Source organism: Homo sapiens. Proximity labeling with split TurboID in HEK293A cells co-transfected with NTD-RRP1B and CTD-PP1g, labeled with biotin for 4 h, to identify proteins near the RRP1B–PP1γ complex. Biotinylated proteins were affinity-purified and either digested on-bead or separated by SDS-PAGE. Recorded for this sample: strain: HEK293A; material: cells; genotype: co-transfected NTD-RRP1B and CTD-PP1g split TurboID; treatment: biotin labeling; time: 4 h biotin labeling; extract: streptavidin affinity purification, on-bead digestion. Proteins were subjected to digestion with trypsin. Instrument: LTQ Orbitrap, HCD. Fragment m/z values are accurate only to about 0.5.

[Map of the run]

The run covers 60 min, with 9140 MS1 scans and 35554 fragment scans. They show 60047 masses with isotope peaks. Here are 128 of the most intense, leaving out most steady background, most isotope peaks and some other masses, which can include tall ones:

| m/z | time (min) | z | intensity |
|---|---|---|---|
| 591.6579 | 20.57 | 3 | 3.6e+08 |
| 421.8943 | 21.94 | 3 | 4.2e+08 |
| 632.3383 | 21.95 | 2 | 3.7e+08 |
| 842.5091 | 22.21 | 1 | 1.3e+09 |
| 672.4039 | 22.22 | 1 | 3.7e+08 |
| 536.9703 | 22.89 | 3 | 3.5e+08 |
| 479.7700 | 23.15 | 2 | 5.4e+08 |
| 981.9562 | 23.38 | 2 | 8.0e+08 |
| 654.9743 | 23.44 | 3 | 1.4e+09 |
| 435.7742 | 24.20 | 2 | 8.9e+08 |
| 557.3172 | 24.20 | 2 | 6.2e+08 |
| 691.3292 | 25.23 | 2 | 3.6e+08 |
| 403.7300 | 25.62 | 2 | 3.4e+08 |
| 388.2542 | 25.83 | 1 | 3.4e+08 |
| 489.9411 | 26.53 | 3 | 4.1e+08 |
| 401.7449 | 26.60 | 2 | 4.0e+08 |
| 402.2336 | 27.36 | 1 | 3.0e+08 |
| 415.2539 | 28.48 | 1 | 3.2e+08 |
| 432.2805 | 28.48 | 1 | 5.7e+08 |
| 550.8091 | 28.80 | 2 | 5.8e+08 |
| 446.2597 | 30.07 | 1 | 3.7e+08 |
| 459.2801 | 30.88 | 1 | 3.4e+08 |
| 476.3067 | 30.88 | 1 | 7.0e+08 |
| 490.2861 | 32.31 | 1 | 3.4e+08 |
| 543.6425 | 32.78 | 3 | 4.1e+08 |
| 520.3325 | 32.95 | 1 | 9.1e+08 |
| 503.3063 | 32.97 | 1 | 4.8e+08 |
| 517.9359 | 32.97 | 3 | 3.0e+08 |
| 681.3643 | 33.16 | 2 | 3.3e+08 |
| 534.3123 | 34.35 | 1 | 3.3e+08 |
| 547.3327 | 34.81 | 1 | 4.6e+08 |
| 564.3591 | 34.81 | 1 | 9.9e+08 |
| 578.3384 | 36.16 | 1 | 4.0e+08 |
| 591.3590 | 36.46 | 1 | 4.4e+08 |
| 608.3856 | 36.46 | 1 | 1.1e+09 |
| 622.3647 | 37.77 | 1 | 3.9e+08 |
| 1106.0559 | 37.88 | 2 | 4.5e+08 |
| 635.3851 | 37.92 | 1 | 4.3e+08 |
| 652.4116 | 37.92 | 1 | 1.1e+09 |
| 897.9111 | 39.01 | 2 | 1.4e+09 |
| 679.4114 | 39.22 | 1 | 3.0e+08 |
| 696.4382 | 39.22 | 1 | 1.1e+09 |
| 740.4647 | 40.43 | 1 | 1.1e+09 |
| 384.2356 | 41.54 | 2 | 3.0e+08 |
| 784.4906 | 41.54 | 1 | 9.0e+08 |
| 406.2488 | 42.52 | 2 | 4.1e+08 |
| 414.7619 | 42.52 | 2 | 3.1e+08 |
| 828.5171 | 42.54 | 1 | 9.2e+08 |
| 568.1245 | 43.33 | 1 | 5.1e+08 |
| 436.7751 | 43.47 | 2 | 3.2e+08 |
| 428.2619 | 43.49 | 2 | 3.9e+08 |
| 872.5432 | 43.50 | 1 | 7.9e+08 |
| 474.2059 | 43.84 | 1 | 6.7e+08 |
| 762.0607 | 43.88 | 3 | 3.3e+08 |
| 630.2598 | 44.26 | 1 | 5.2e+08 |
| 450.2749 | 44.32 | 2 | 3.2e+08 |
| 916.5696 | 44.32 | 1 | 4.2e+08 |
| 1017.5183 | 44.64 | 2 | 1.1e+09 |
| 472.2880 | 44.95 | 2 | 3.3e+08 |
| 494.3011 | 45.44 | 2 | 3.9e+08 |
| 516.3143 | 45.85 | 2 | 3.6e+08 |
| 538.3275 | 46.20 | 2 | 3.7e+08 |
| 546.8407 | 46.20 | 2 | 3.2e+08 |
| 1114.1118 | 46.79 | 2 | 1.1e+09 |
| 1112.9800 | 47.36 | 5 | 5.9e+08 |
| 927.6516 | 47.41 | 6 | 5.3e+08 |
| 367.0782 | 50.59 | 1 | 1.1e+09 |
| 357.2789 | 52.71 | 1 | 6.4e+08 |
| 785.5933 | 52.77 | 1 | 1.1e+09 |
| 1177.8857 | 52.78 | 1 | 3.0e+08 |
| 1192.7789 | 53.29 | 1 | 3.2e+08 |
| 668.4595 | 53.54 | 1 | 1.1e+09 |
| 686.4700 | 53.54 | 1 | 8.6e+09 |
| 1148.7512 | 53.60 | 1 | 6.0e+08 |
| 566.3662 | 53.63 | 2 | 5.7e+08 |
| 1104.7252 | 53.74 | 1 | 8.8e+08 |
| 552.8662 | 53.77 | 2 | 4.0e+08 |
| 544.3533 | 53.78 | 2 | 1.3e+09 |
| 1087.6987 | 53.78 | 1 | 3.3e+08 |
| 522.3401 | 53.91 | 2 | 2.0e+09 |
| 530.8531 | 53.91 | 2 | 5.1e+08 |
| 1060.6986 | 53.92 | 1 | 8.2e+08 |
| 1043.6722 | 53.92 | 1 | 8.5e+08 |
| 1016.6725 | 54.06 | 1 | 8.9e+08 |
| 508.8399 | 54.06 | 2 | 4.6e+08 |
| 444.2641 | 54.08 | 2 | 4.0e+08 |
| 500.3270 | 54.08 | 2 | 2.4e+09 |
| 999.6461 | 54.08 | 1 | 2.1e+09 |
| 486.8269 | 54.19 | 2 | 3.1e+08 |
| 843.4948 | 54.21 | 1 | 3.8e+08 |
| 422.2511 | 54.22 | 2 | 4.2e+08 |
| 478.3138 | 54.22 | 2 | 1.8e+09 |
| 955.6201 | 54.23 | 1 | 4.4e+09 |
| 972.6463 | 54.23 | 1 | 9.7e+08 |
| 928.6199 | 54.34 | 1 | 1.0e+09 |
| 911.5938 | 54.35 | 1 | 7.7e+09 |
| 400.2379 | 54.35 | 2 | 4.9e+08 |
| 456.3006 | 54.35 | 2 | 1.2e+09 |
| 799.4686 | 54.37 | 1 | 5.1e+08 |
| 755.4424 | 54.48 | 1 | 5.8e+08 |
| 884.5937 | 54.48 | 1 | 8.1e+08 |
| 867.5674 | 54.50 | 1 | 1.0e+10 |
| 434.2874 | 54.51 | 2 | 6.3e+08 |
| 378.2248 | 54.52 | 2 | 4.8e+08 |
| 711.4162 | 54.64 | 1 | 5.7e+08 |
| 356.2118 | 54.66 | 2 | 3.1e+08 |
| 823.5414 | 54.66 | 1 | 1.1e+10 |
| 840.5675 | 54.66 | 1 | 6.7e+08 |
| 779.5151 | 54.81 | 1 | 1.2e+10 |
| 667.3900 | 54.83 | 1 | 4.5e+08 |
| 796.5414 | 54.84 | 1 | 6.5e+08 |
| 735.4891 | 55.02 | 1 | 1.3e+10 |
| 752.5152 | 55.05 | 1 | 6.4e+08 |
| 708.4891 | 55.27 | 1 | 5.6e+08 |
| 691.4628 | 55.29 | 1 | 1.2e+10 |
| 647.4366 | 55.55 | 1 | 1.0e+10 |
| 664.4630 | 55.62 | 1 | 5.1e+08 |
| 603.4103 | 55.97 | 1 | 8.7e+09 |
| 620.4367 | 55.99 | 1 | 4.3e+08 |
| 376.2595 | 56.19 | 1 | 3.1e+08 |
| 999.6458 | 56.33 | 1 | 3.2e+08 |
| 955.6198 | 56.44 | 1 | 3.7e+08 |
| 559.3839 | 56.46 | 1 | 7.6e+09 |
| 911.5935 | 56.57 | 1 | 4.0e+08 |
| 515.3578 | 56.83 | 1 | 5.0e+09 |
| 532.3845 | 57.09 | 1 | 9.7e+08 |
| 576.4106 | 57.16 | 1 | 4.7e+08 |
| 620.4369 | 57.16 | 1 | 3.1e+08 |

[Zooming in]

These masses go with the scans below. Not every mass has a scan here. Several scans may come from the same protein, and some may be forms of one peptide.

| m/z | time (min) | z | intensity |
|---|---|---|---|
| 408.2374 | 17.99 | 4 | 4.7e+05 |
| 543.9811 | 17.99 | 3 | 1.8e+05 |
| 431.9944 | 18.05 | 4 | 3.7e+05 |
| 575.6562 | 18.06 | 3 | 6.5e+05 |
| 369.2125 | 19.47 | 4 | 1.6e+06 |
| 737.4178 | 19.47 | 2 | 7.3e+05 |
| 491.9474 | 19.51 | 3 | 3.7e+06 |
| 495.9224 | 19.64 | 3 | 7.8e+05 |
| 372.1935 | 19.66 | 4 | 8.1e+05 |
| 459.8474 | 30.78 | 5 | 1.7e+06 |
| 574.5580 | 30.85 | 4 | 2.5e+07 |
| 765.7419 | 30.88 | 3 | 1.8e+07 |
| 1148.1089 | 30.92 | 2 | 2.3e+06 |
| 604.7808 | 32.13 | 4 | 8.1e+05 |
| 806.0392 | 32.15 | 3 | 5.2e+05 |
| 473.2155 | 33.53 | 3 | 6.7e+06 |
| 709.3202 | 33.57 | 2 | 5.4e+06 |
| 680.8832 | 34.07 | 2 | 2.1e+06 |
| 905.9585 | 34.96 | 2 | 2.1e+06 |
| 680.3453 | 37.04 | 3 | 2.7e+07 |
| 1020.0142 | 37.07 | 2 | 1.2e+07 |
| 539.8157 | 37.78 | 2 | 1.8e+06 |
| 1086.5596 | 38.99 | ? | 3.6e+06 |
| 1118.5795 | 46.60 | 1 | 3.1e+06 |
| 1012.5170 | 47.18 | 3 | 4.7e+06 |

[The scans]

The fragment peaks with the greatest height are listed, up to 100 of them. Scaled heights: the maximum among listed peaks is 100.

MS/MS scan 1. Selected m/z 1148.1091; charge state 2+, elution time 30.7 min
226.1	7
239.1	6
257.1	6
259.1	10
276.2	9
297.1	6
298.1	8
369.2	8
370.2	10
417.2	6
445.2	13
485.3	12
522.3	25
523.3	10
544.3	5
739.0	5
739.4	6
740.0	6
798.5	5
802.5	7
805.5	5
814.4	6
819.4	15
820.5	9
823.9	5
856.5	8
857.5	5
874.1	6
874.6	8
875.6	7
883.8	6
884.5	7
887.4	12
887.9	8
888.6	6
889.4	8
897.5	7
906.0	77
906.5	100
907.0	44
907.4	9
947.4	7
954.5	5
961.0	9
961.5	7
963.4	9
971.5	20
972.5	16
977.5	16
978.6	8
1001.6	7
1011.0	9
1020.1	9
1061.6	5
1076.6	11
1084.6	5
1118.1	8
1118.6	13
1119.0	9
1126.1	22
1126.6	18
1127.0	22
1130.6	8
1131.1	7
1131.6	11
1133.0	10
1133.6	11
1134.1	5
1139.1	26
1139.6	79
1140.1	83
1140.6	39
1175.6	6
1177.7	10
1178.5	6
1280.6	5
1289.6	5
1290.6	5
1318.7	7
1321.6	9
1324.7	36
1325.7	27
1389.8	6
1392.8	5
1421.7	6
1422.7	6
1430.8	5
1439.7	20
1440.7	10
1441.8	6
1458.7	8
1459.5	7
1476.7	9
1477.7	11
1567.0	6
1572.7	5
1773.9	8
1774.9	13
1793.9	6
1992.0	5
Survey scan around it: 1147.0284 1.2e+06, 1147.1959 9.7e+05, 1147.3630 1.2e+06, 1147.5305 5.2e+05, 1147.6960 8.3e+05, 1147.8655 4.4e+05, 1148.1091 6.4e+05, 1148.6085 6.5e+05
Explained peaks:
y2	276.2
y4	522.3
y7	819.4
y8	906.5
y9	977.5
y10	1076.6
y11	1177.7
y12	1324.7
y13	1439.7
y14^2	798.5
y16^2	906.0
y17^2	963.4
y18^2	1020.1
b2	257.1
b3	370.2
b4	485.3
b7	856.5
b8	971.5
b9	1118.6
b11	1318.7
b12	1389.8
b13	1476.7
b16	1773.9
b16^2	887.4
b17^2	961.0
y2-17	259.1
y7-17	802.5
y8-17	889.4
y13-18	1421.7
y13-17	1422.7
y16-17	1793.9
b2-18	239.1
b8-17	954.5
b13-18	1458.7
a5	544.3
a18	1992.0
precursor-18^2	1139.6
precursor-17^2	1140.1
y4 isotope	523.3
y7 isotope	820.5
b7 isotope	857.5
y9 isotope	978.6
y11 isotope	1178.5
y12 isotope	1325.7
y13 isotope	1440.7
b13-18 isotope	1459.5
First choice: KKIDSQRDFTVASPAEFVTR
Assignment confidence: 99%
Competing matches: none found

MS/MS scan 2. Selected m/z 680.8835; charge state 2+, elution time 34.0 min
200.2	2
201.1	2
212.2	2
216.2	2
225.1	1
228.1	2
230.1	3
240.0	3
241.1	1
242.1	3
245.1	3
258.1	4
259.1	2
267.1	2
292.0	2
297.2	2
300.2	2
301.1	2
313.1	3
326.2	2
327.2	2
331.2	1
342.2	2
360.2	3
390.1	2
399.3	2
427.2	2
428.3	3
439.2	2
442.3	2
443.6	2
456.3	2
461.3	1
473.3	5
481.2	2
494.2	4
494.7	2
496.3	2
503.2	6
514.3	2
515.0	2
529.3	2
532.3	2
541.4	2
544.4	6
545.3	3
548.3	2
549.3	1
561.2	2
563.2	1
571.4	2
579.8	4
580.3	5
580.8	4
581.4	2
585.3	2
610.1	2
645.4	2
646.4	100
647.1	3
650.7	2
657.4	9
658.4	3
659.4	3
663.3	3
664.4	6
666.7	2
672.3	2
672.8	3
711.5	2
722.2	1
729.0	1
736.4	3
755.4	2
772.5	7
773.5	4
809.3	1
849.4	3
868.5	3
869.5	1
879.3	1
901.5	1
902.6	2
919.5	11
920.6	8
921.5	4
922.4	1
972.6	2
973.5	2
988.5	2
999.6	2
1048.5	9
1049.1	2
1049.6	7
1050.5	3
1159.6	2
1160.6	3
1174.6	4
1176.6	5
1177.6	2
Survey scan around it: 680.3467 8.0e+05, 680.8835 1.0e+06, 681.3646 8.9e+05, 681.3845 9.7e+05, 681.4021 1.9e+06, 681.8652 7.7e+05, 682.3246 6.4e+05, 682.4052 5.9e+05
Explained peaks:
y3	360.2
y4	473.3
y5	544.4
y6	657.4
y7	772.5
y8	919.5
y9	1048.5
y10	1176.6
y11^2	645.4
b3	313.1
b4	442.3
y3-18	342.2
y10-17	1159.6
y5 isotope	545.3
y6 isotope	658.4
y7 isotope	773.5
y8 isotope	920.6
y10 isotope	1177.6
First choice: ALQEFDLALRGK
Assignment confidence: 99%
Competing matches: none found

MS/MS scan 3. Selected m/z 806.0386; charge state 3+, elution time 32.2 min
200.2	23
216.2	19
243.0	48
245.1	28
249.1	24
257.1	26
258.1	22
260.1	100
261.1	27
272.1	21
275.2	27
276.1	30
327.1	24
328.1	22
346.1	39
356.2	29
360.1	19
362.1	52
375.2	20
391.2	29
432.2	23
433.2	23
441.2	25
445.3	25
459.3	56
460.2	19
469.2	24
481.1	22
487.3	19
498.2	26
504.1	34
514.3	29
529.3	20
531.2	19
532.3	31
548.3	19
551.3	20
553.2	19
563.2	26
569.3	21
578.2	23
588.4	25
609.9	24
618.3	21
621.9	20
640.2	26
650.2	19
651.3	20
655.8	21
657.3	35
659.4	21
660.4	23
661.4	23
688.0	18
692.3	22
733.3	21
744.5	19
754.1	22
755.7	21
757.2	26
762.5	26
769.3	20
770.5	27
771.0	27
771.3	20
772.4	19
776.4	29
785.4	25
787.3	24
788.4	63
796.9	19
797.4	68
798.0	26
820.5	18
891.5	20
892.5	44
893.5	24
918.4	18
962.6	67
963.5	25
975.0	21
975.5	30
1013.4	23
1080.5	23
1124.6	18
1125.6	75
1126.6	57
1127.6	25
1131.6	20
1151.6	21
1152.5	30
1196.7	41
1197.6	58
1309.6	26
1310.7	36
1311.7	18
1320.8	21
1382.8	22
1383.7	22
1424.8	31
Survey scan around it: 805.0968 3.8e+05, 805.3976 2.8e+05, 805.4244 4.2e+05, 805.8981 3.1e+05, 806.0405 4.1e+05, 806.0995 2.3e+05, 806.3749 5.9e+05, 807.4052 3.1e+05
Explained peaks:
y2	276.1
y4	532.3
y5	661.4
y6	762.5
y7	891.5
y8	962.6
y9	1125.6
y10	1196.7
y11	1309.6
y11^2	655.8
y12	1424.8
y13^2	770.5
y15^2	892.5
y17^2	1013.4
b2	260.1
b3	391.2
y6-18	744.5
b2-17	243.0
y4-18 or y13^3	514.3
y8 isotope	963.5
y9 isotope	1126.6
First choice: MQMLEDEDDLAYAETEKKTR
Assignment confidence: 99%
Competing matches: none found

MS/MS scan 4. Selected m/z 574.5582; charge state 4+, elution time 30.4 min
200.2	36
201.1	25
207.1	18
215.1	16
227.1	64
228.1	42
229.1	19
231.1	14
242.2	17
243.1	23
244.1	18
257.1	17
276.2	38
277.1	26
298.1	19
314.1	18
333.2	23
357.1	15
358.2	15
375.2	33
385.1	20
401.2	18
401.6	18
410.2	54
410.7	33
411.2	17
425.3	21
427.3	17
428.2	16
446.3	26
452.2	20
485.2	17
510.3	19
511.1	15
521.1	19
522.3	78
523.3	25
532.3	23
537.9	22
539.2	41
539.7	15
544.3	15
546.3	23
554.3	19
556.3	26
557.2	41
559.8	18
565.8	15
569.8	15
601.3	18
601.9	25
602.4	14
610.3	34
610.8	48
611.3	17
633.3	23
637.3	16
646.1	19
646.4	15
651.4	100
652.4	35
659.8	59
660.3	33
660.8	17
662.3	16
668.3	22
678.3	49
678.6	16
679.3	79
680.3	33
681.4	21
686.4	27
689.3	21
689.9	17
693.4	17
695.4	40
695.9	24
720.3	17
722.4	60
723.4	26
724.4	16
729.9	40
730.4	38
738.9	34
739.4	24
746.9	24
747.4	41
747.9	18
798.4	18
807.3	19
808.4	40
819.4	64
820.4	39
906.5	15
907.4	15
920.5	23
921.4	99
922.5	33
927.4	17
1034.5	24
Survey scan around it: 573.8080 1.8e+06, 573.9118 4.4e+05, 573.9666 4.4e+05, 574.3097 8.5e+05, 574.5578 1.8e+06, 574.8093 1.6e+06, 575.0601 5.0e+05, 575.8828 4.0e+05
Same neutral mass as scan 1, at another charge and at about the same time. Recurring here: scan 1's b2, b4, y2, y4, y7, y8 and y14^2.
Explained peaks:
y2	276.2
y3	375.2
y4	522.3
y5	651.4
y6	722.4
y7	819.4
y7^2	410.2
y8	906.5
y10^2	539.2
y13^2	720.3
y14^2	798.4
b2	257.1
b4	485.2
b9^2	559.8
b10^2	610.3
b11^2	659.8
b12^2	695.4
b13^2	738.9
b5-18	554.3
a5	544.3
y4 isotope	523.3
y5 isotope	652.4
y6 isotope	723.4
y7 isotope	820.4
First choice: KKIDSQRDFTVASPAEFVTR
Assignment confidence: 99%
Competing matches: none found

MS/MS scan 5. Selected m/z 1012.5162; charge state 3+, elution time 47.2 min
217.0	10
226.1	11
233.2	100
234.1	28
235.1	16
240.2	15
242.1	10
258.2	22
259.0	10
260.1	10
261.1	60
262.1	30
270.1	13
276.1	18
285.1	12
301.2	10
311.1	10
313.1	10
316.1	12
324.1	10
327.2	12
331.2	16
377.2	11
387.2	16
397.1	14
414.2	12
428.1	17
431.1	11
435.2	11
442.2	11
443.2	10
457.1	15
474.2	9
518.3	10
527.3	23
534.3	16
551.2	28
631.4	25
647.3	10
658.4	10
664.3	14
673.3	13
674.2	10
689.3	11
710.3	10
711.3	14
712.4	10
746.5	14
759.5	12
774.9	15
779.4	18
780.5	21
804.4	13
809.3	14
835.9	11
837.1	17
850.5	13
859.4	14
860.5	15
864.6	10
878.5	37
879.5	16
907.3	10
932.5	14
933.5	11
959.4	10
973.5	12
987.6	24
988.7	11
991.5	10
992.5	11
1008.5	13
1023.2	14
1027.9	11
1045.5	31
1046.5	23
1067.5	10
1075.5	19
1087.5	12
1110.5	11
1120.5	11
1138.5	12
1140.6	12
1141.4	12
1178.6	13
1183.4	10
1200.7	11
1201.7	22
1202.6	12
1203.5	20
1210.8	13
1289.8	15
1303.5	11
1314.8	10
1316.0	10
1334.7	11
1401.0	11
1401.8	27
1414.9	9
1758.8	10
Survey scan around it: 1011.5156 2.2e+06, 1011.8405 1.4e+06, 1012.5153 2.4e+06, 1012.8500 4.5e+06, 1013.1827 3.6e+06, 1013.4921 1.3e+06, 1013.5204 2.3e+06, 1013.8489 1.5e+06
Explained peaks:
y2	276.1
y5	631.4
y6	746.5
y7	859.4
y12	1401.0
y23^2	1303.5
b2	261.1
b4	431.1
b22^2	1203.5
y2-18	258.2
y3-18	387.2
b10-17	1045.5
a2	233.2
y4 or b5	518.3
y8 or y17^2	987.6
b10-17 isotope	1046.5
First choice: FIIGSVSEDNSEDEISNLVKLDLLEEK
Assignment confidence: 90%
Competing matches: none found

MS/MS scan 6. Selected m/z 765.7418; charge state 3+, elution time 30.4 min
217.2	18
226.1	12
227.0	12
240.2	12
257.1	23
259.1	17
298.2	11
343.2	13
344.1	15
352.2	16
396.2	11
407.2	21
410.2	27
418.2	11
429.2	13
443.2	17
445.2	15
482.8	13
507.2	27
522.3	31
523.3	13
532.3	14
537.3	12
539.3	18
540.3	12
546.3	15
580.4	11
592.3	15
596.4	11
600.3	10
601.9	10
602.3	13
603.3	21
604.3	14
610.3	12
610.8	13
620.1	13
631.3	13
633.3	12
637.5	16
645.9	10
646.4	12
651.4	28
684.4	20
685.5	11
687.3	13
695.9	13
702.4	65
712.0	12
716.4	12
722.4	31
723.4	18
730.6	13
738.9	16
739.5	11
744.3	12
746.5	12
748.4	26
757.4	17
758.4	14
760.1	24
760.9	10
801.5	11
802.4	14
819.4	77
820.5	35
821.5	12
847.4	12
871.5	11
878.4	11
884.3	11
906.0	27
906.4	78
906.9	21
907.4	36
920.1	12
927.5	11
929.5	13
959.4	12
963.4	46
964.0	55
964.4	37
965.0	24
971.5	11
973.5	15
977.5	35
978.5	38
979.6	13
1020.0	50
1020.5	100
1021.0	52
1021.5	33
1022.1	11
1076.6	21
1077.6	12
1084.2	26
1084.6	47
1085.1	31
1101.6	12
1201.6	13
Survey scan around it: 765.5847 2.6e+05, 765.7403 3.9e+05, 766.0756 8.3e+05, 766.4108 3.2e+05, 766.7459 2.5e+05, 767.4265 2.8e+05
Same neutral mass as scan 1, in a different charge state and at about the same time. Recurring here: that scan's y4, y7, y8, y9, y10, y16^2, y17^2 and y18^2.
Explained peaks:
y4	522.3
y6	722.4
y7	819.4
y8	906.4
y9	977.5
y10	1076.6
y16^2	906.0
y17^2	963.4
y18^2	1020.0
y19^2	1084.6
b2	257.1
b8	971.5
b10^2	610.3
b13^2	738.9
y2-17	259.1
y5-18	633.3
y7-18	801.5
y7-17	802.4
y9-18	959.4
b2-17	240.2
b3-18	352.2
b9-17	1101.6
b10-18	1201.6
precursor-18^3	760.1
y4 isotope	523.3
y6 isotope	723.4
y7 isotope	820.5
y10 isotope	1077.6
First choice: KKIDSQRDFTVASPAEFVTR
Assignment confidence: 99%
Competing matches: none found

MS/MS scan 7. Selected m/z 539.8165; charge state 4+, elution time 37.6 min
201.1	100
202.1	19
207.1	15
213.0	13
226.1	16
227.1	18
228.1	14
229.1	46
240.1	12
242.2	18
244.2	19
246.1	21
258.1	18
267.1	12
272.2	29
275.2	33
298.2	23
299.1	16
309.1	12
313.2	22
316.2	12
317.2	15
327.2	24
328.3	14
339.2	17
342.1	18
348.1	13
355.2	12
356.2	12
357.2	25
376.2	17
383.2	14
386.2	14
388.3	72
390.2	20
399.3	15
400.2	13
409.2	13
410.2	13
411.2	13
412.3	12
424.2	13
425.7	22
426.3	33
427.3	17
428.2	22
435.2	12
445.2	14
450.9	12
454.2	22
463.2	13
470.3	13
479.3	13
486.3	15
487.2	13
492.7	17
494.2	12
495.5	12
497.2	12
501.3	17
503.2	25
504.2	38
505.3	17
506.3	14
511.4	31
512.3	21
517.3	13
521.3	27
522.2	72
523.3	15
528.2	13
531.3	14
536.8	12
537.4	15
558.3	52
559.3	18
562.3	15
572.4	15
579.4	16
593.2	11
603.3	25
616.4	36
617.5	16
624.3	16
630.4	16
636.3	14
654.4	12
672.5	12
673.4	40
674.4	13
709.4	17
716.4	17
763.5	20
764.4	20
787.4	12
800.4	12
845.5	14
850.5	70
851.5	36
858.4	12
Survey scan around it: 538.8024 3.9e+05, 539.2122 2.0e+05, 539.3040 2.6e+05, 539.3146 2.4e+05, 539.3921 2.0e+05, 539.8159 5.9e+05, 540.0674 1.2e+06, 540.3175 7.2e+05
Explained peaks:
y2	246.1
y3	317.2
y4	388.3
y5	501.3
y6	558.3
y7	673.4
y8	787.4
y9	858.4
b4	376.2
b5	504.2
b6	603.3
b7	716.4
b8	845.5
b10^2	536.8
y2-17	229.1
y10^2 or b5-18	486.3
b5 isotope	505.3
y6 isotope	559.3
y7 isotope	674.4
First choice: FGGNKVIEKVLIANN[Deamidated]GIAAVK
Assignment confidence: 75%
Competing matches: FGGNKVIEKVLIAN[Deamidated]NGIAAVK (prob. 20%)

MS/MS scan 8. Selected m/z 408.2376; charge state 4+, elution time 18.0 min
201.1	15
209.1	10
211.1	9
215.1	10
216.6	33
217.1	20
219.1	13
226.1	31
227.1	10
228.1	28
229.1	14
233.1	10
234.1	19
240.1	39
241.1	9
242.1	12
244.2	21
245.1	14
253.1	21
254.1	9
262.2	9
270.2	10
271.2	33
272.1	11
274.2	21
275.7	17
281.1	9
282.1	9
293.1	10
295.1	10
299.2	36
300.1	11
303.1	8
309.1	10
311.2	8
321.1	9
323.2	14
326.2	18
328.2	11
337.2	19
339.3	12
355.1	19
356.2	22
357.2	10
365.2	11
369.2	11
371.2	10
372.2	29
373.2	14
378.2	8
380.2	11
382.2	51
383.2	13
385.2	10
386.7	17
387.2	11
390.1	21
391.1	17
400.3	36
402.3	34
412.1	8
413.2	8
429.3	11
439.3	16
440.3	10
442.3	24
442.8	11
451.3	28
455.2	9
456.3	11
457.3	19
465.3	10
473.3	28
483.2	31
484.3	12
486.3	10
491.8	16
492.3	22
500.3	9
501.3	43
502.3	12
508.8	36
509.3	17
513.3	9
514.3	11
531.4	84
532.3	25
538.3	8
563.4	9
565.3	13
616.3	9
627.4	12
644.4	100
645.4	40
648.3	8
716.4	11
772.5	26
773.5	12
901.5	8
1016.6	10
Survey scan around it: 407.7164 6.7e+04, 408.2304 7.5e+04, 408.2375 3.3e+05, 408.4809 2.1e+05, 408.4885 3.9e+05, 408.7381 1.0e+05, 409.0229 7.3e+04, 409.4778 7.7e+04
Explained peaks:
y2	274.2
y3	402.3
y4	531.4
y5	644.4
y6	772.5
y7	901.5
y7^2	451.3
y8	1016.6
y8^2	508.8
y9^2	565.3
b2	228.1
b3	299.2
b4	400.3
b5	501.3
b7^2	365.2
y4-18	513.3
y4-17	514.3
y5-17	627.4
b2-17	211.1
b5-18	483.2
a3	271.2
b5 isotope	502.3
y4 isotope	532.3
y5 isotope	645.4
y6 isotope	773.5
First choice: RAATTLDEKIEKVR
Assignment confidence: 99%
Competing matches: none found

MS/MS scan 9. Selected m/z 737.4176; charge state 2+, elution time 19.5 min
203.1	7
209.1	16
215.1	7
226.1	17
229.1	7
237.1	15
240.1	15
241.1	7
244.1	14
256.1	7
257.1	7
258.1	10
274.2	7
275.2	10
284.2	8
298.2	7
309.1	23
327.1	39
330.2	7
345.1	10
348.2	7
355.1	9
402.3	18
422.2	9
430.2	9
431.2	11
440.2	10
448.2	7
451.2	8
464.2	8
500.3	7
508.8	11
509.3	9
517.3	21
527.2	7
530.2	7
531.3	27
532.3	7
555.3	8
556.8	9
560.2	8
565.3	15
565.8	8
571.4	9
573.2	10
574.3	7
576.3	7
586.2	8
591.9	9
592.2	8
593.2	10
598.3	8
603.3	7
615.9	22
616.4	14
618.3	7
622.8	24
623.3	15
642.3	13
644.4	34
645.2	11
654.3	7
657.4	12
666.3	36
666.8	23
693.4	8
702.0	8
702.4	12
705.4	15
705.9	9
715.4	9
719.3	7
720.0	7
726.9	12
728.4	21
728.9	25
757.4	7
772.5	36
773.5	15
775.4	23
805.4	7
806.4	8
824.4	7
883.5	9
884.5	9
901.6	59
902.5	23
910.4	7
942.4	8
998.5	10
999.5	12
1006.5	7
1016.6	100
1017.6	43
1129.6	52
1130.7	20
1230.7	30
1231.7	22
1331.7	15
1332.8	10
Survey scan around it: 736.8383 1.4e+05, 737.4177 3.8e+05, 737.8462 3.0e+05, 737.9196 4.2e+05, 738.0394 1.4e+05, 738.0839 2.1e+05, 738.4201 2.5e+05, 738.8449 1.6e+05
Relative to scan 8, the neutral mass is about 156.10 Da lighter. Recurring here: that scan's y3, y4, y5, y6, y7, y8, y8^2 and y9^2. Shifted by that mass: scan 8's b4 to 244.1 (b3 here), b5 to 345.1 (b4 here).
Explained peaks:
y2	274.2
y3	402.3
y4	531.3
y5	644.4
y6	772.5
y7	901.6
y8	1016.6
y8^2	508.8
y9	1129.6
y9^2	565.3
y10	1230.7
y10^2	615.9
y11	1331.7
y11^2	666.3
y12^2	702.0
b3	244.1
b4	345.1
b6	573.2
b7	702.4
y2-18	256.1
y7-18	883.5
y7-17	884.5
y8-18	998.5
b3-18	226.1
b4-18	327.1
b5-18	440.2
b6-18	555.3
a5	430.2
precursor-18^2	728.4
y4 isotope	532.3
y5 isotope	645.2
y6 isotope	773.5
y7 isotope	902.5
y8 isotope	1017.6
y9 isotope	1130.7
y10 isotope	1231.7
y11 isotope	1332.8
First choice: AATTLDEKIEKVR
Assignment confidence: 99%
Competing matches: none found

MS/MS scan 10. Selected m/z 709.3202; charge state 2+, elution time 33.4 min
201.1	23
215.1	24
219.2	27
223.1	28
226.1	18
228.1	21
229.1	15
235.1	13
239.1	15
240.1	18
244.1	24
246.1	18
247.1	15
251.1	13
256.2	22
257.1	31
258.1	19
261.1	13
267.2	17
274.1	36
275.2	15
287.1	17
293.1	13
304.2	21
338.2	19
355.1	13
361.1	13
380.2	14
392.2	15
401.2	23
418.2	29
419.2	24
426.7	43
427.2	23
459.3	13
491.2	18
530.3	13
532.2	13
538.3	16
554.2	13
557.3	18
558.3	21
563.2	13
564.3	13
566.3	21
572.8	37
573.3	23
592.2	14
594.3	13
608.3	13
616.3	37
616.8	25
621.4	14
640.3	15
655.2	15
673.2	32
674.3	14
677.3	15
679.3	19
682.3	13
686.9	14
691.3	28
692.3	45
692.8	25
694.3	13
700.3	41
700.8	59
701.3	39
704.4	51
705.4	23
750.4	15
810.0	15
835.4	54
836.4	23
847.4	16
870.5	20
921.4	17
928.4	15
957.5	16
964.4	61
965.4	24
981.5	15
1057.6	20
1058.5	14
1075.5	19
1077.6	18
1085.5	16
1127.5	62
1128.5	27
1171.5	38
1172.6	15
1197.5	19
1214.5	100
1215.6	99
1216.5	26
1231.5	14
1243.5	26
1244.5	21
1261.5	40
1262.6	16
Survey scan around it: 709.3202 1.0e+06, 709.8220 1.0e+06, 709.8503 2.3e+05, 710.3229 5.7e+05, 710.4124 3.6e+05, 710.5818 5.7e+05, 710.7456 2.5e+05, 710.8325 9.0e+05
Explained peaks:
y2	304.2
y3	418.2
y6^2	426.7
y7	981.5
y8^2	572.8
y9	1231.5
y9^2	616.3
b2	274.1
b4	566.3
b9	1243.5
y2-17	287.1
y3-17	401.2
b2-18	256.2
b5-18	679.3
a2	246.1
a4	538.3
precursor-18^2	700.3
b9 isotope	1244.5
First choice: WSYEMFRNER
Assignment confidence: 99%
Competing matches: none found

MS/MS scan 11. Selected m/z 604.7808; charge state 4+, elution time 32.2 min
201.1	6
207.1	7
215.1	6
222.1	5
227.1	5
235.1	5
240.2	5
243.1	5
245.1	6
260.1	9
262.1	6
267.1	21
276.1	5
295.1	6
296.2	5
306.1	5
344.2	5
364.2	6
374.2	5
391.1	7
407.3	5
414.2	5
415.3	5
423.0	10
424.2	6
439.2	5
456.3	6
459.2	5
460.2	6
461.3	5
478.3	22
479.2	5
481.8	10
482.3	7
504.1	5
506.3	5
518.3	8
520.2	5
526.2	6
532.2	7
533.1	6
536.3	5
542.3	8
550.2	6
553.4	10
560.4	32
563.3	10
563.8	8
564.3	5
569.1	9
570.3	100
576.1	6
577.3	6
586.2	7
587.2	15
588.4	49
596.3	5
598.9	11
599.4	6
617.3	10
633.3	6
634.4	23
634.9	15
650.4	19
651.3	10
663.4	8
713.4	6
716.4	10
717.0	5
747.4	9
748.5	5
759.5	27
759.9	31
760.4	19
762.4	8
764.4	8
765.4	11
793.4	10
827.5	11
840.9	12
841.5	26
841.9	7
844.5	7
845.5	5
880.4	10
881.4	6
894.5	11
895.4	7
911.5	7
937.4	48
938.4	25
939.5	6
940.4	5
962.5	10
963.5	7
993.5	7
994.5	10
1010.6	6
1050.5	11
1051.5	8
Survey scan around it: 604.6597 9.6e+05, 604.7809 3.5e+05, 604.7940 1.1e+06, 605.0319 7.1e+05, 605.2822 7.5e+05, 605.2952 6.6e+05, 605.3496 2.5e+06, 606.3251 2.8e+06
The same neutral mass as scan 3, at another charge and at about the same time. Recurring here: that scan's b2, b3, y2, y4, y6 and y8.
Explained peaks:
y2	276.1
y4	532.2
y6	762.4
y8	962.5
y8^2	481.8
y9^2	563.3
y10^2	598.9
b2	260.1
b3	391.1
b4	504.1
b5	633.3
y8 isotope	963.5
First choice: MQMLEDEDDLAYAETEKKTR
Assignment confidence: 90%
Competing matches: none found

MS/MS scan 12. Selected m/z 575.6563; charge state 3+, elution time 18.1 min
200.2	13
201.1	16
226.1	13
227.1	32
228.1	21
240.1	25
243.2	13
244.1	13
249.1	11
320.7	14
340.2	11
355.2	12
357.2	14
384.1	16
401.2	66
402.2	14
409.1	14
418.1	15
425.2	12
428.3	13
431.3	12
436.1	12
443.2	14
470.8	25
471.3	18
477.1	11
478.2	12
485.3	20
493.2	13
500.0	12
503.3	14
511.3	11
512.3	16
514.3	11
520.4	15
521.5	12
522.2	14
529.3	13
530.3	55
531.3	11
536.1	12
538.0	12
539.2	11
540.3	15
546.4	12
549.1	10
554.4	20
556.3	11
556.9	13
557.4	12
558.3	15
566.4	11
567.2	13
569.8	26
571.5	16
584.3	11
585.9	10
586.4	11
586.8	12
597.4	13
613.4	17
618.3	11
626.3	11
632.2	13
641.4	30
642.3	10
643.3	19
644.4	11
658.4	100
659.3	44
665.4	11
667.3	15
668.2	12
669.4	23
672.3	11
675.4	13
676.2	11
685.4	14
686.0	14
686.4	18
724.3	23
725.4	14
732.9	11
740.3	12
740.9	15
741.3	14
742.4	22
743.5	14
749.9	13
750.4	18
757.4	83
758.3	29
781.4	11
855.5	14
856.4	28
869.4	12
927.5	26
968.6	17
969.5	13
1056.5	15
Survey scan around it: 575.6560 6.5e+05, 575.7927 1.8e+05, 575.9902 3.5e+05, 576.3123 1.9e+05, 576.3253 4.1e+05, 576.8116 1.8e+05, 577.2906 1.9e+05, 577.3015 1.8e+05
Explained peaks:
y3	401.2
y4	530.3
y5	658.4
y6	757.4
y7	856.4
y8	927.5
y9	1056.5
y12^2	685.4
y13^2	749.9
b2	227.1
b6	669.4
b8	869.4
b9	968.6
y3-17	384.1
y6-17	740.3
y5-17 or a6	641.4
y3 isotope	402.2
y4 isotope	531.3
y5 isotope	659.3
y6 isotope	758.3
b9 isotope	969.5
First choice: LLEKGKEAVVQEPER
Assignment confidence: 99%
Competing matches: none found

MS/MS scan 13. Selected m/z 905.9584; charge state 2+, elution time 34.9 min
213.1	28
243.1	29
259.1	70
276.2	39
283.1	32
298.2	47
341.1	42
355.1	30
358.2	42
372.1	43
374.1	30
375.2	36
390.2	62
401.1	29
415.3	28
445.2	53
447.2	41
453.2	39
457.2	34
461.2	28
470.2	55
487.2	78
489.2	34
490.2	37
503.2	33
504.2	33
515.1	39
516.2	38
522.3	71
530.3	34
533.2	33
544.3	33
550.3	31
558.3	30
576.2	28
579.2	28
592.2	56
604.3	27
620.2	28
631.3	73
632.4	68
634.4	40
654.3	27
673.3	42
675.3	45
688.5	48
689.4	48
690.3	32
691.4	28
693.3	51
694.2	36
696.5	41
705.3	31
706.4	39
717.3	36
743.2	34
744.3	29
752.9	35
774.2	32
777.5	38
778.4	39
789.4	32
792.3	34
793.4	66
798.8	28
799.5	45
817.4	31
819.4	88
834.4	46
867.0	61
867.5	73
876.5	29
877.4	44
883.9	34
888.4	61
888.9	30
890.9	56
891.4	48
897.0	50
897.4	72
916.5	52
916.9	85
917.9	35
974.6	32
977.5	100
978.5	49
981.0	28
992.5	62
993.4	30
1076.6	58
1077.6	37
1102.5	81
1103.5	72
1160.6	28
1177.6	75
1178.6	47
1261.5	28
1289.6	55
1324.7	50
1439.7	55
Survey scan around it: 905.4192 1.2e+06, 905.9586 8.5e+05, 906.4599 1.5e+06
Compared with scan 6, this peptide measures about 484.30 Da lighter. Recurring here: that scan's y4, y7, y9 and y10. Moved by the same mass: scan 6's b8 to 487.2 (b4 here).
Explained peaks:
y2	276.2
y3	375.2
y4	522.3
y7	819.4
y9	977.5
y9^2	489.2
y10	1076.6
y11	1177.6
y12	1324.7
y13	1439.7
y14^2	798.8
b3	372.1
b4	487.2
b5	634.4
b7	834.4
b9	992.5
b12	1289.6
b3-17	355.1
b6-18	717.3
b7-17	817.4
a12	1261.5
b11 or y11-17	1160.6
precursor-18^2	897.0
y9 isotope	978.5
b9 isotope	993.4
y10 isotope	1077.6
y11 isotope	1178.6
First choice: SQRDFTVASPAEFVTR
Assignment confidence: 99%
Competing matches: none found

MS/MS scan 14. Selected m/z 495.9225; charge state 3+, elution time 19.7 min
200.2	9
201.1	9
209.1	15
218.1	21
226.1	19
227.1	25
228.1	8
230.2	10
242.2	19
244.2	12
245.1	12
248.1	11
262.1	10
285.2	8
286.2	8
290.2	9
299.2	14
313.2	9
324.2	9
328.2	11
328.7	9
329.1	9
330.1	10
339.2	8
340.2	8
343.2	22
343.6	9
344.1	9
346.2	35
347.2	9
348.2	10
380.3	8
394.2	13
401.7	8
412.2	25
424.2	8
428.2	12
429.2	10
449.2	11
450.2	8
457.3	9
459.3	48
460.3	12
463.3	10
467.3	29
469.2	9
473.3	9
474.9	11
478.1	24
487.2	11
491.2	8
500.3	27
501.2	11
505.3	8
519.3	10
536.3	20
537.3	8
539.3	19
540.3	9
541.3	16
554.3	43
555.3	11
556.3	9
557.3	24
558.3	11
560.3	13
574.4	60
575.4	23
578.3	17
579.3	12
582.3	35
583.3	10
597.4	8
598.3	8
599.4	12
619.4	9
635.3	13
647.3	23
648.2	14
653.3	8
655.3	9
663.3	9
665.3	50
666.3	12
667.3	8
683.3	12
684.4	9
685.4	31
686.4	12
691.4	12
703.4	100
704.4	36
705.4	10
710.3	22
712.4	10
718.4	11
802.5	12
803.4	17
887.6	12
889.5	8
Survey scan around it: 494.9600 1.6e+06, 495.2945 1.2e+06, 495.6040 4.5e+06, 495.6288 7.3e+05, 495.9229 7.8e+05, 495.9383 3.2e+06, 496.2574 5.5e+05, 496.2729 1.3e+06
Explained peaks:
y2	262.1
y8^2	428.2
y13^2	665.3
b2	313.2
b7	718.4
a2	285.2
y4 or b4	487.2
y10^2 or b10^2	500.3
y5 or b5	574.4
First choice: RRSSSGSPPSPQSR
Assignment confidence: 99%
Competing matches: none found

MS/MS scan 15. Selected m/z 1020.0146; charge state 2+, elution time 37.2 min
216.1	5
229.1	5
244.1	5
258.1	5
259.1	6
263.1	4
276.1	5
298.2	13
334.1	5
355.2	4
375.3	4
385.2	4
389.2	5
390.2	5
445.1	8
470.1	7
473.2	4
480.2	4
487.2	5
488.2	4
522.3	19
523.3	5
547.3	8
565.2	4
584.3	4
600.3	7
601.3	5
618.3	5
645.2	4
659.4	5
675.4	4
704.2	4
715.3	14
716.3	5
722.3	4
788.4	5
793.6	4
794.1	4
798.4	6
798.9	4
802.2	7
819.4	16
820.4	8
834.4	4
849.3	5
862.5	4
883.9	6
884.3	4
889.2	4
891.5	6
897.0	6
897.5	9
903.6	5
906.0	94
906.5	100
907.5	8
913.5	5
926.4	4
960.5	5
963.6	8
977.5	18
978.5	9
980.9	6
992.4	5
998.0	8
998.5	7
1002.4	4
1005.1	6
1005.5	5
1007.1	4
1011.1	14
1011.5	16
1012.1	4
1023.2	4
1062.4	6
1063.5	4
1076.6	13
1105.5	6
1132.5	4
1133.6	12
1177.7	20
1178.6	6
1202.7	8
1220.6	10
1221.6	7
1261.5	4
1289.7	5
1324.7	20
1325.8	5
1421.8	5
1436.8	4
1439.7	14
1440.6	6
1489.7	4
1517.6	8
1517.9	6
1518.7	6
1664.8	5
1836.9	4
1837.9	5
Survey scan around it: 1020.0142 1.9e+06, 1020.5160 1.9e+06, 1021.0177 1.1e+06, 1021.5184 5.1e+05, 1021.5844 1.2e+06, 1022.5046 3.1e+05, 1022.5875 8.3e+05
Relative to scan 13, this peptide measures about 228.11 Da heavier. Recurring here: that scan's y4, y7, y9, y10, y11, y12, y13 and y14^2. Shifted by that mass: that scan's b3 to 600.3 (b5 here), b4 to 715.3 (b6 here), b9 to 1220.6 (b11 here).
Explained peaks:
y2	276.1
y3	375.3
y4	522.3
y6	722.3
y7	819.4
y8	906.5
y9	977.5
y10	1076.6
y11	1177.7
y12	1324.7
y13	1439.7
y14^2	798.4
y16^2	906.0
b2	229.1
b5	600.3
b6	715.3
b10	1133.6
b11	1220.6
b15	1664.8
y2-18	258.1
y2-17	259.1
y9-17	960.5
y13-18	1421.8
b3-18	298.2
b11-18	1202.7
a7	834.4
a10	1105.5
a12	1289.7
a14	1489.7
a17	1836.9
precursor-18^2	1011.1
y4 isotope	523.3
b6 isotope	716.3
y7 isotope	820.4
y8 isotope	907.5
y9 isotope	978.5
y11 isotope	1178.6
b11 isotope	1221.6
y12 isotope	1325.8
y13 isotope	1440.6
First choice: IDSQRDFTVASPAEFVTR
Assignment confidence: 99%
Competing matches: none found

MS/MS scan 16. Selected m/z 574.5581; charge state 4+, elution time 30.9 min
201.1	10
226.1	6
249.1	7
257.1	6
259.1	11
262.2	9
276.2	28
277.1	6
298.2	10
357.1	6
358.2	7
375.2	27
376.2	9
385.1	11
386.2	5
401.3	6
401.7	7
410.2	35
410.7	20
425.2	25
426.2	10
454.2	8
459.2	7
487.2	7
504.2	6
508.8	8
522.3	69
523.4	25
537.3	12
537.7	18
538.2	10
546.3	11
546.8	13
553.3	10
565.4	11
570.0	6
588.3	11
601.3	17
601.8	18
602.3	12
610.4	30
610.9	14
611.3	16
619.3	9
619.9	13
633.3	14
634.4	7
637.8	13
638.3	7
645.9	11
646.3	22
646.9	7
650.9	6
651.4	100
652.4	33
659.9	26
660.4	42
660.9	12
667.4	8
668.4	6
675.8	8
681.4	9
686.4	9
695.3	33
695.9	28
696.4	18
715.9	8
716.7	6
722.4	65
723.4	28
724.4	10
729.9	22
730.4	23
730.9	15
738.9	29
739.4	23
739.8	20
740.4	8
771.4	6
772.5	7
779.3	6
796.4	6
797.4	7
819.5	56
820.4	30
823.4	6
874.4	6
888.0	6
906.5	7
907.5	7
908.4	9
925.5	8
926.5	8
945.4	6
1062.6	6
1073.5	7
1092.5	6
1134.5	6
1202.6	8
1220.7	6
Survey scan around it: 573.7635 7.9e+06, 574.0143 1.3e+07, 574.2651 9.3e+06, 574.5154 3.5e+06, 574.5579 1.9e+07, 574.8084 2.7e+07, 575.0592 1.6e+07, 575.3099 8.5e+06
Same neutral mass as scan 6, in a different charge state. Recurring here: scan 6's b2, b10^2, b13^2, y4, y6, y7 and y8.
Explained peaks:
y2	276.2
y3	375.2
y4	522.3
y5	651.4
y6	722.4
y7	819.5
y7^2	410.2
y8	906.5
b2	257.1
b10^2	610.4
b11^2	660.4
b12^2	695.3
b13^2	738.9
y4-18	504.2
y5-18	633.3
b10-18^2	601.3
b11-18^2	650.9
b12-18^2	686.4
b13-18^2	729.9
y3 isotope	376.2
y4 isotope	523.4
y5 isotope	652.4
y6 isotope	723.4
y7 isotope	820.4
First choice: KKIDSQRDFTVASPAEFVTR
Assignment confidence: 99%
Competing matches: none found

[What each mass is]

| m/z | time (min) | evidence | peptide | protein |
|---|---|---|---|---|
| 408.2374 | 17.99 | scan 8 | RAATTLDEKIEKVR | DDX27 |
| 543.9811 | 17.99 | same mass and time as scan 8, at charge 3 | RAATTLDEKIEKVR | DDX27 |
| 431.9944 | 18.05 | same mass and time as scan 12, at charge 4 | LLEKGKEAVVQEPER | DDX27 |
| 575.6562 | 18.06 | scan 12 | LLEKGKEAVVQEPER | DDX27 |
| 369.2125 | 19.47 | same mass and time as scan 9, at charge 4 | AATTLDEKIEKVR | DDX27 |
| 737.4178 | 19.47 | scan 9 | AATTLDEKIEKVR | DDX27 |
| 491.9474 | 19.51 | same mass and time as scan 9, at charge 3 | AATTLDEKIEKVR | DDX27 |
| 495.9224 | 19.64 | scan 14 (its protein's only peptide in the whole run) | RRSSSGSPPSPQSR | NKAPL (rests on one peptide) |
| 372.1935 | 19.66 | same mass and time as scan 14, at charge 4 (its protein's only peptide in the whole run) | RRSSSGSPPSPQSR | NKAPL (rests on one peptide) |
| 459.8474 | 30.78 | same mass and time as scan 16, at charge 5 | KKIDSQRDFTVASPAEFVTR | ACACA |
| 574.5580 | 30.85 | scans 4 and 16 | KKIDSQRDFTVASPAEFVTR | ACACA |
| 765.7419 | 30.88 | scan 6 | KKIDSQRDFTVASPAEFVTR | ACACA |
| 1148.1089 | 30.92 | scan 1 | KKIDSQRDFTVASPAEFVTR | ACACA |
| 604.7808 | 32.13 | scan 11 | MQMLEDEDDLAYAETEKKTR | DYNC1H1 |
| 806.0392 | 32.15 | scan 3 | MQMLEDEDDLAYAETEKKTR | DYNC1H1 |
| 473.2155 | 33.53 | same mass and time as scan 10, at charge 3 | WSYEMFRNER | ACACA |
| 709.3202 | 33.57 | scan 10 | WSYEMFRNER | ACACA |
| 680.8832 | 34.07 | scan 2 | ALQEFDLALRGK | DDX27 |
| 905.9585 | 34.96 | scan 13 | SQRDFTVASPAEFVTR | ACACA |
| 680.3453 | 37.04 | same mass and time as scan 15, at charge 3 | IDSQRDFTVASPAEFVTR | ACACA |
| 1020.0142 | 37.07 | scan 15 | IDSQRDFTVASPAEFVTR | ACACA |
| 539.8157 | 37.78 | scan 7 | FGGNKVIEKVLIANN[Deamidated]GIAAVK (site uncertain) | ACACA |
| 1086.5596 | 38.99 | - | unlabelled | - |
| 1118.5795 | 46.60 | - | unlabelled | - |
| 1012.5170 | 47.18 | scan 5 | FIIGSVSEDNSEDEISNLVKLDLLEEK | ACACA |

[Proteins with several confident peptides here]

- Scans 1, 4, 5, 6, 7, 10, 13, 15 and 16: 6 peptides of Acetyl-CoA carboxylase 1 (ACACA, Q13085). These scans cover residues 19-45, 92-132 and 140-149 of its 2346 residues.
- Scans 2, 8, 9 and 12: 4 peptides of Probable ATP-dependent RNA helicase DDX27 (DDX27, Q96GQ7). These scans cover residues 81-94, 605-619 and 636-647 of its 765 residues.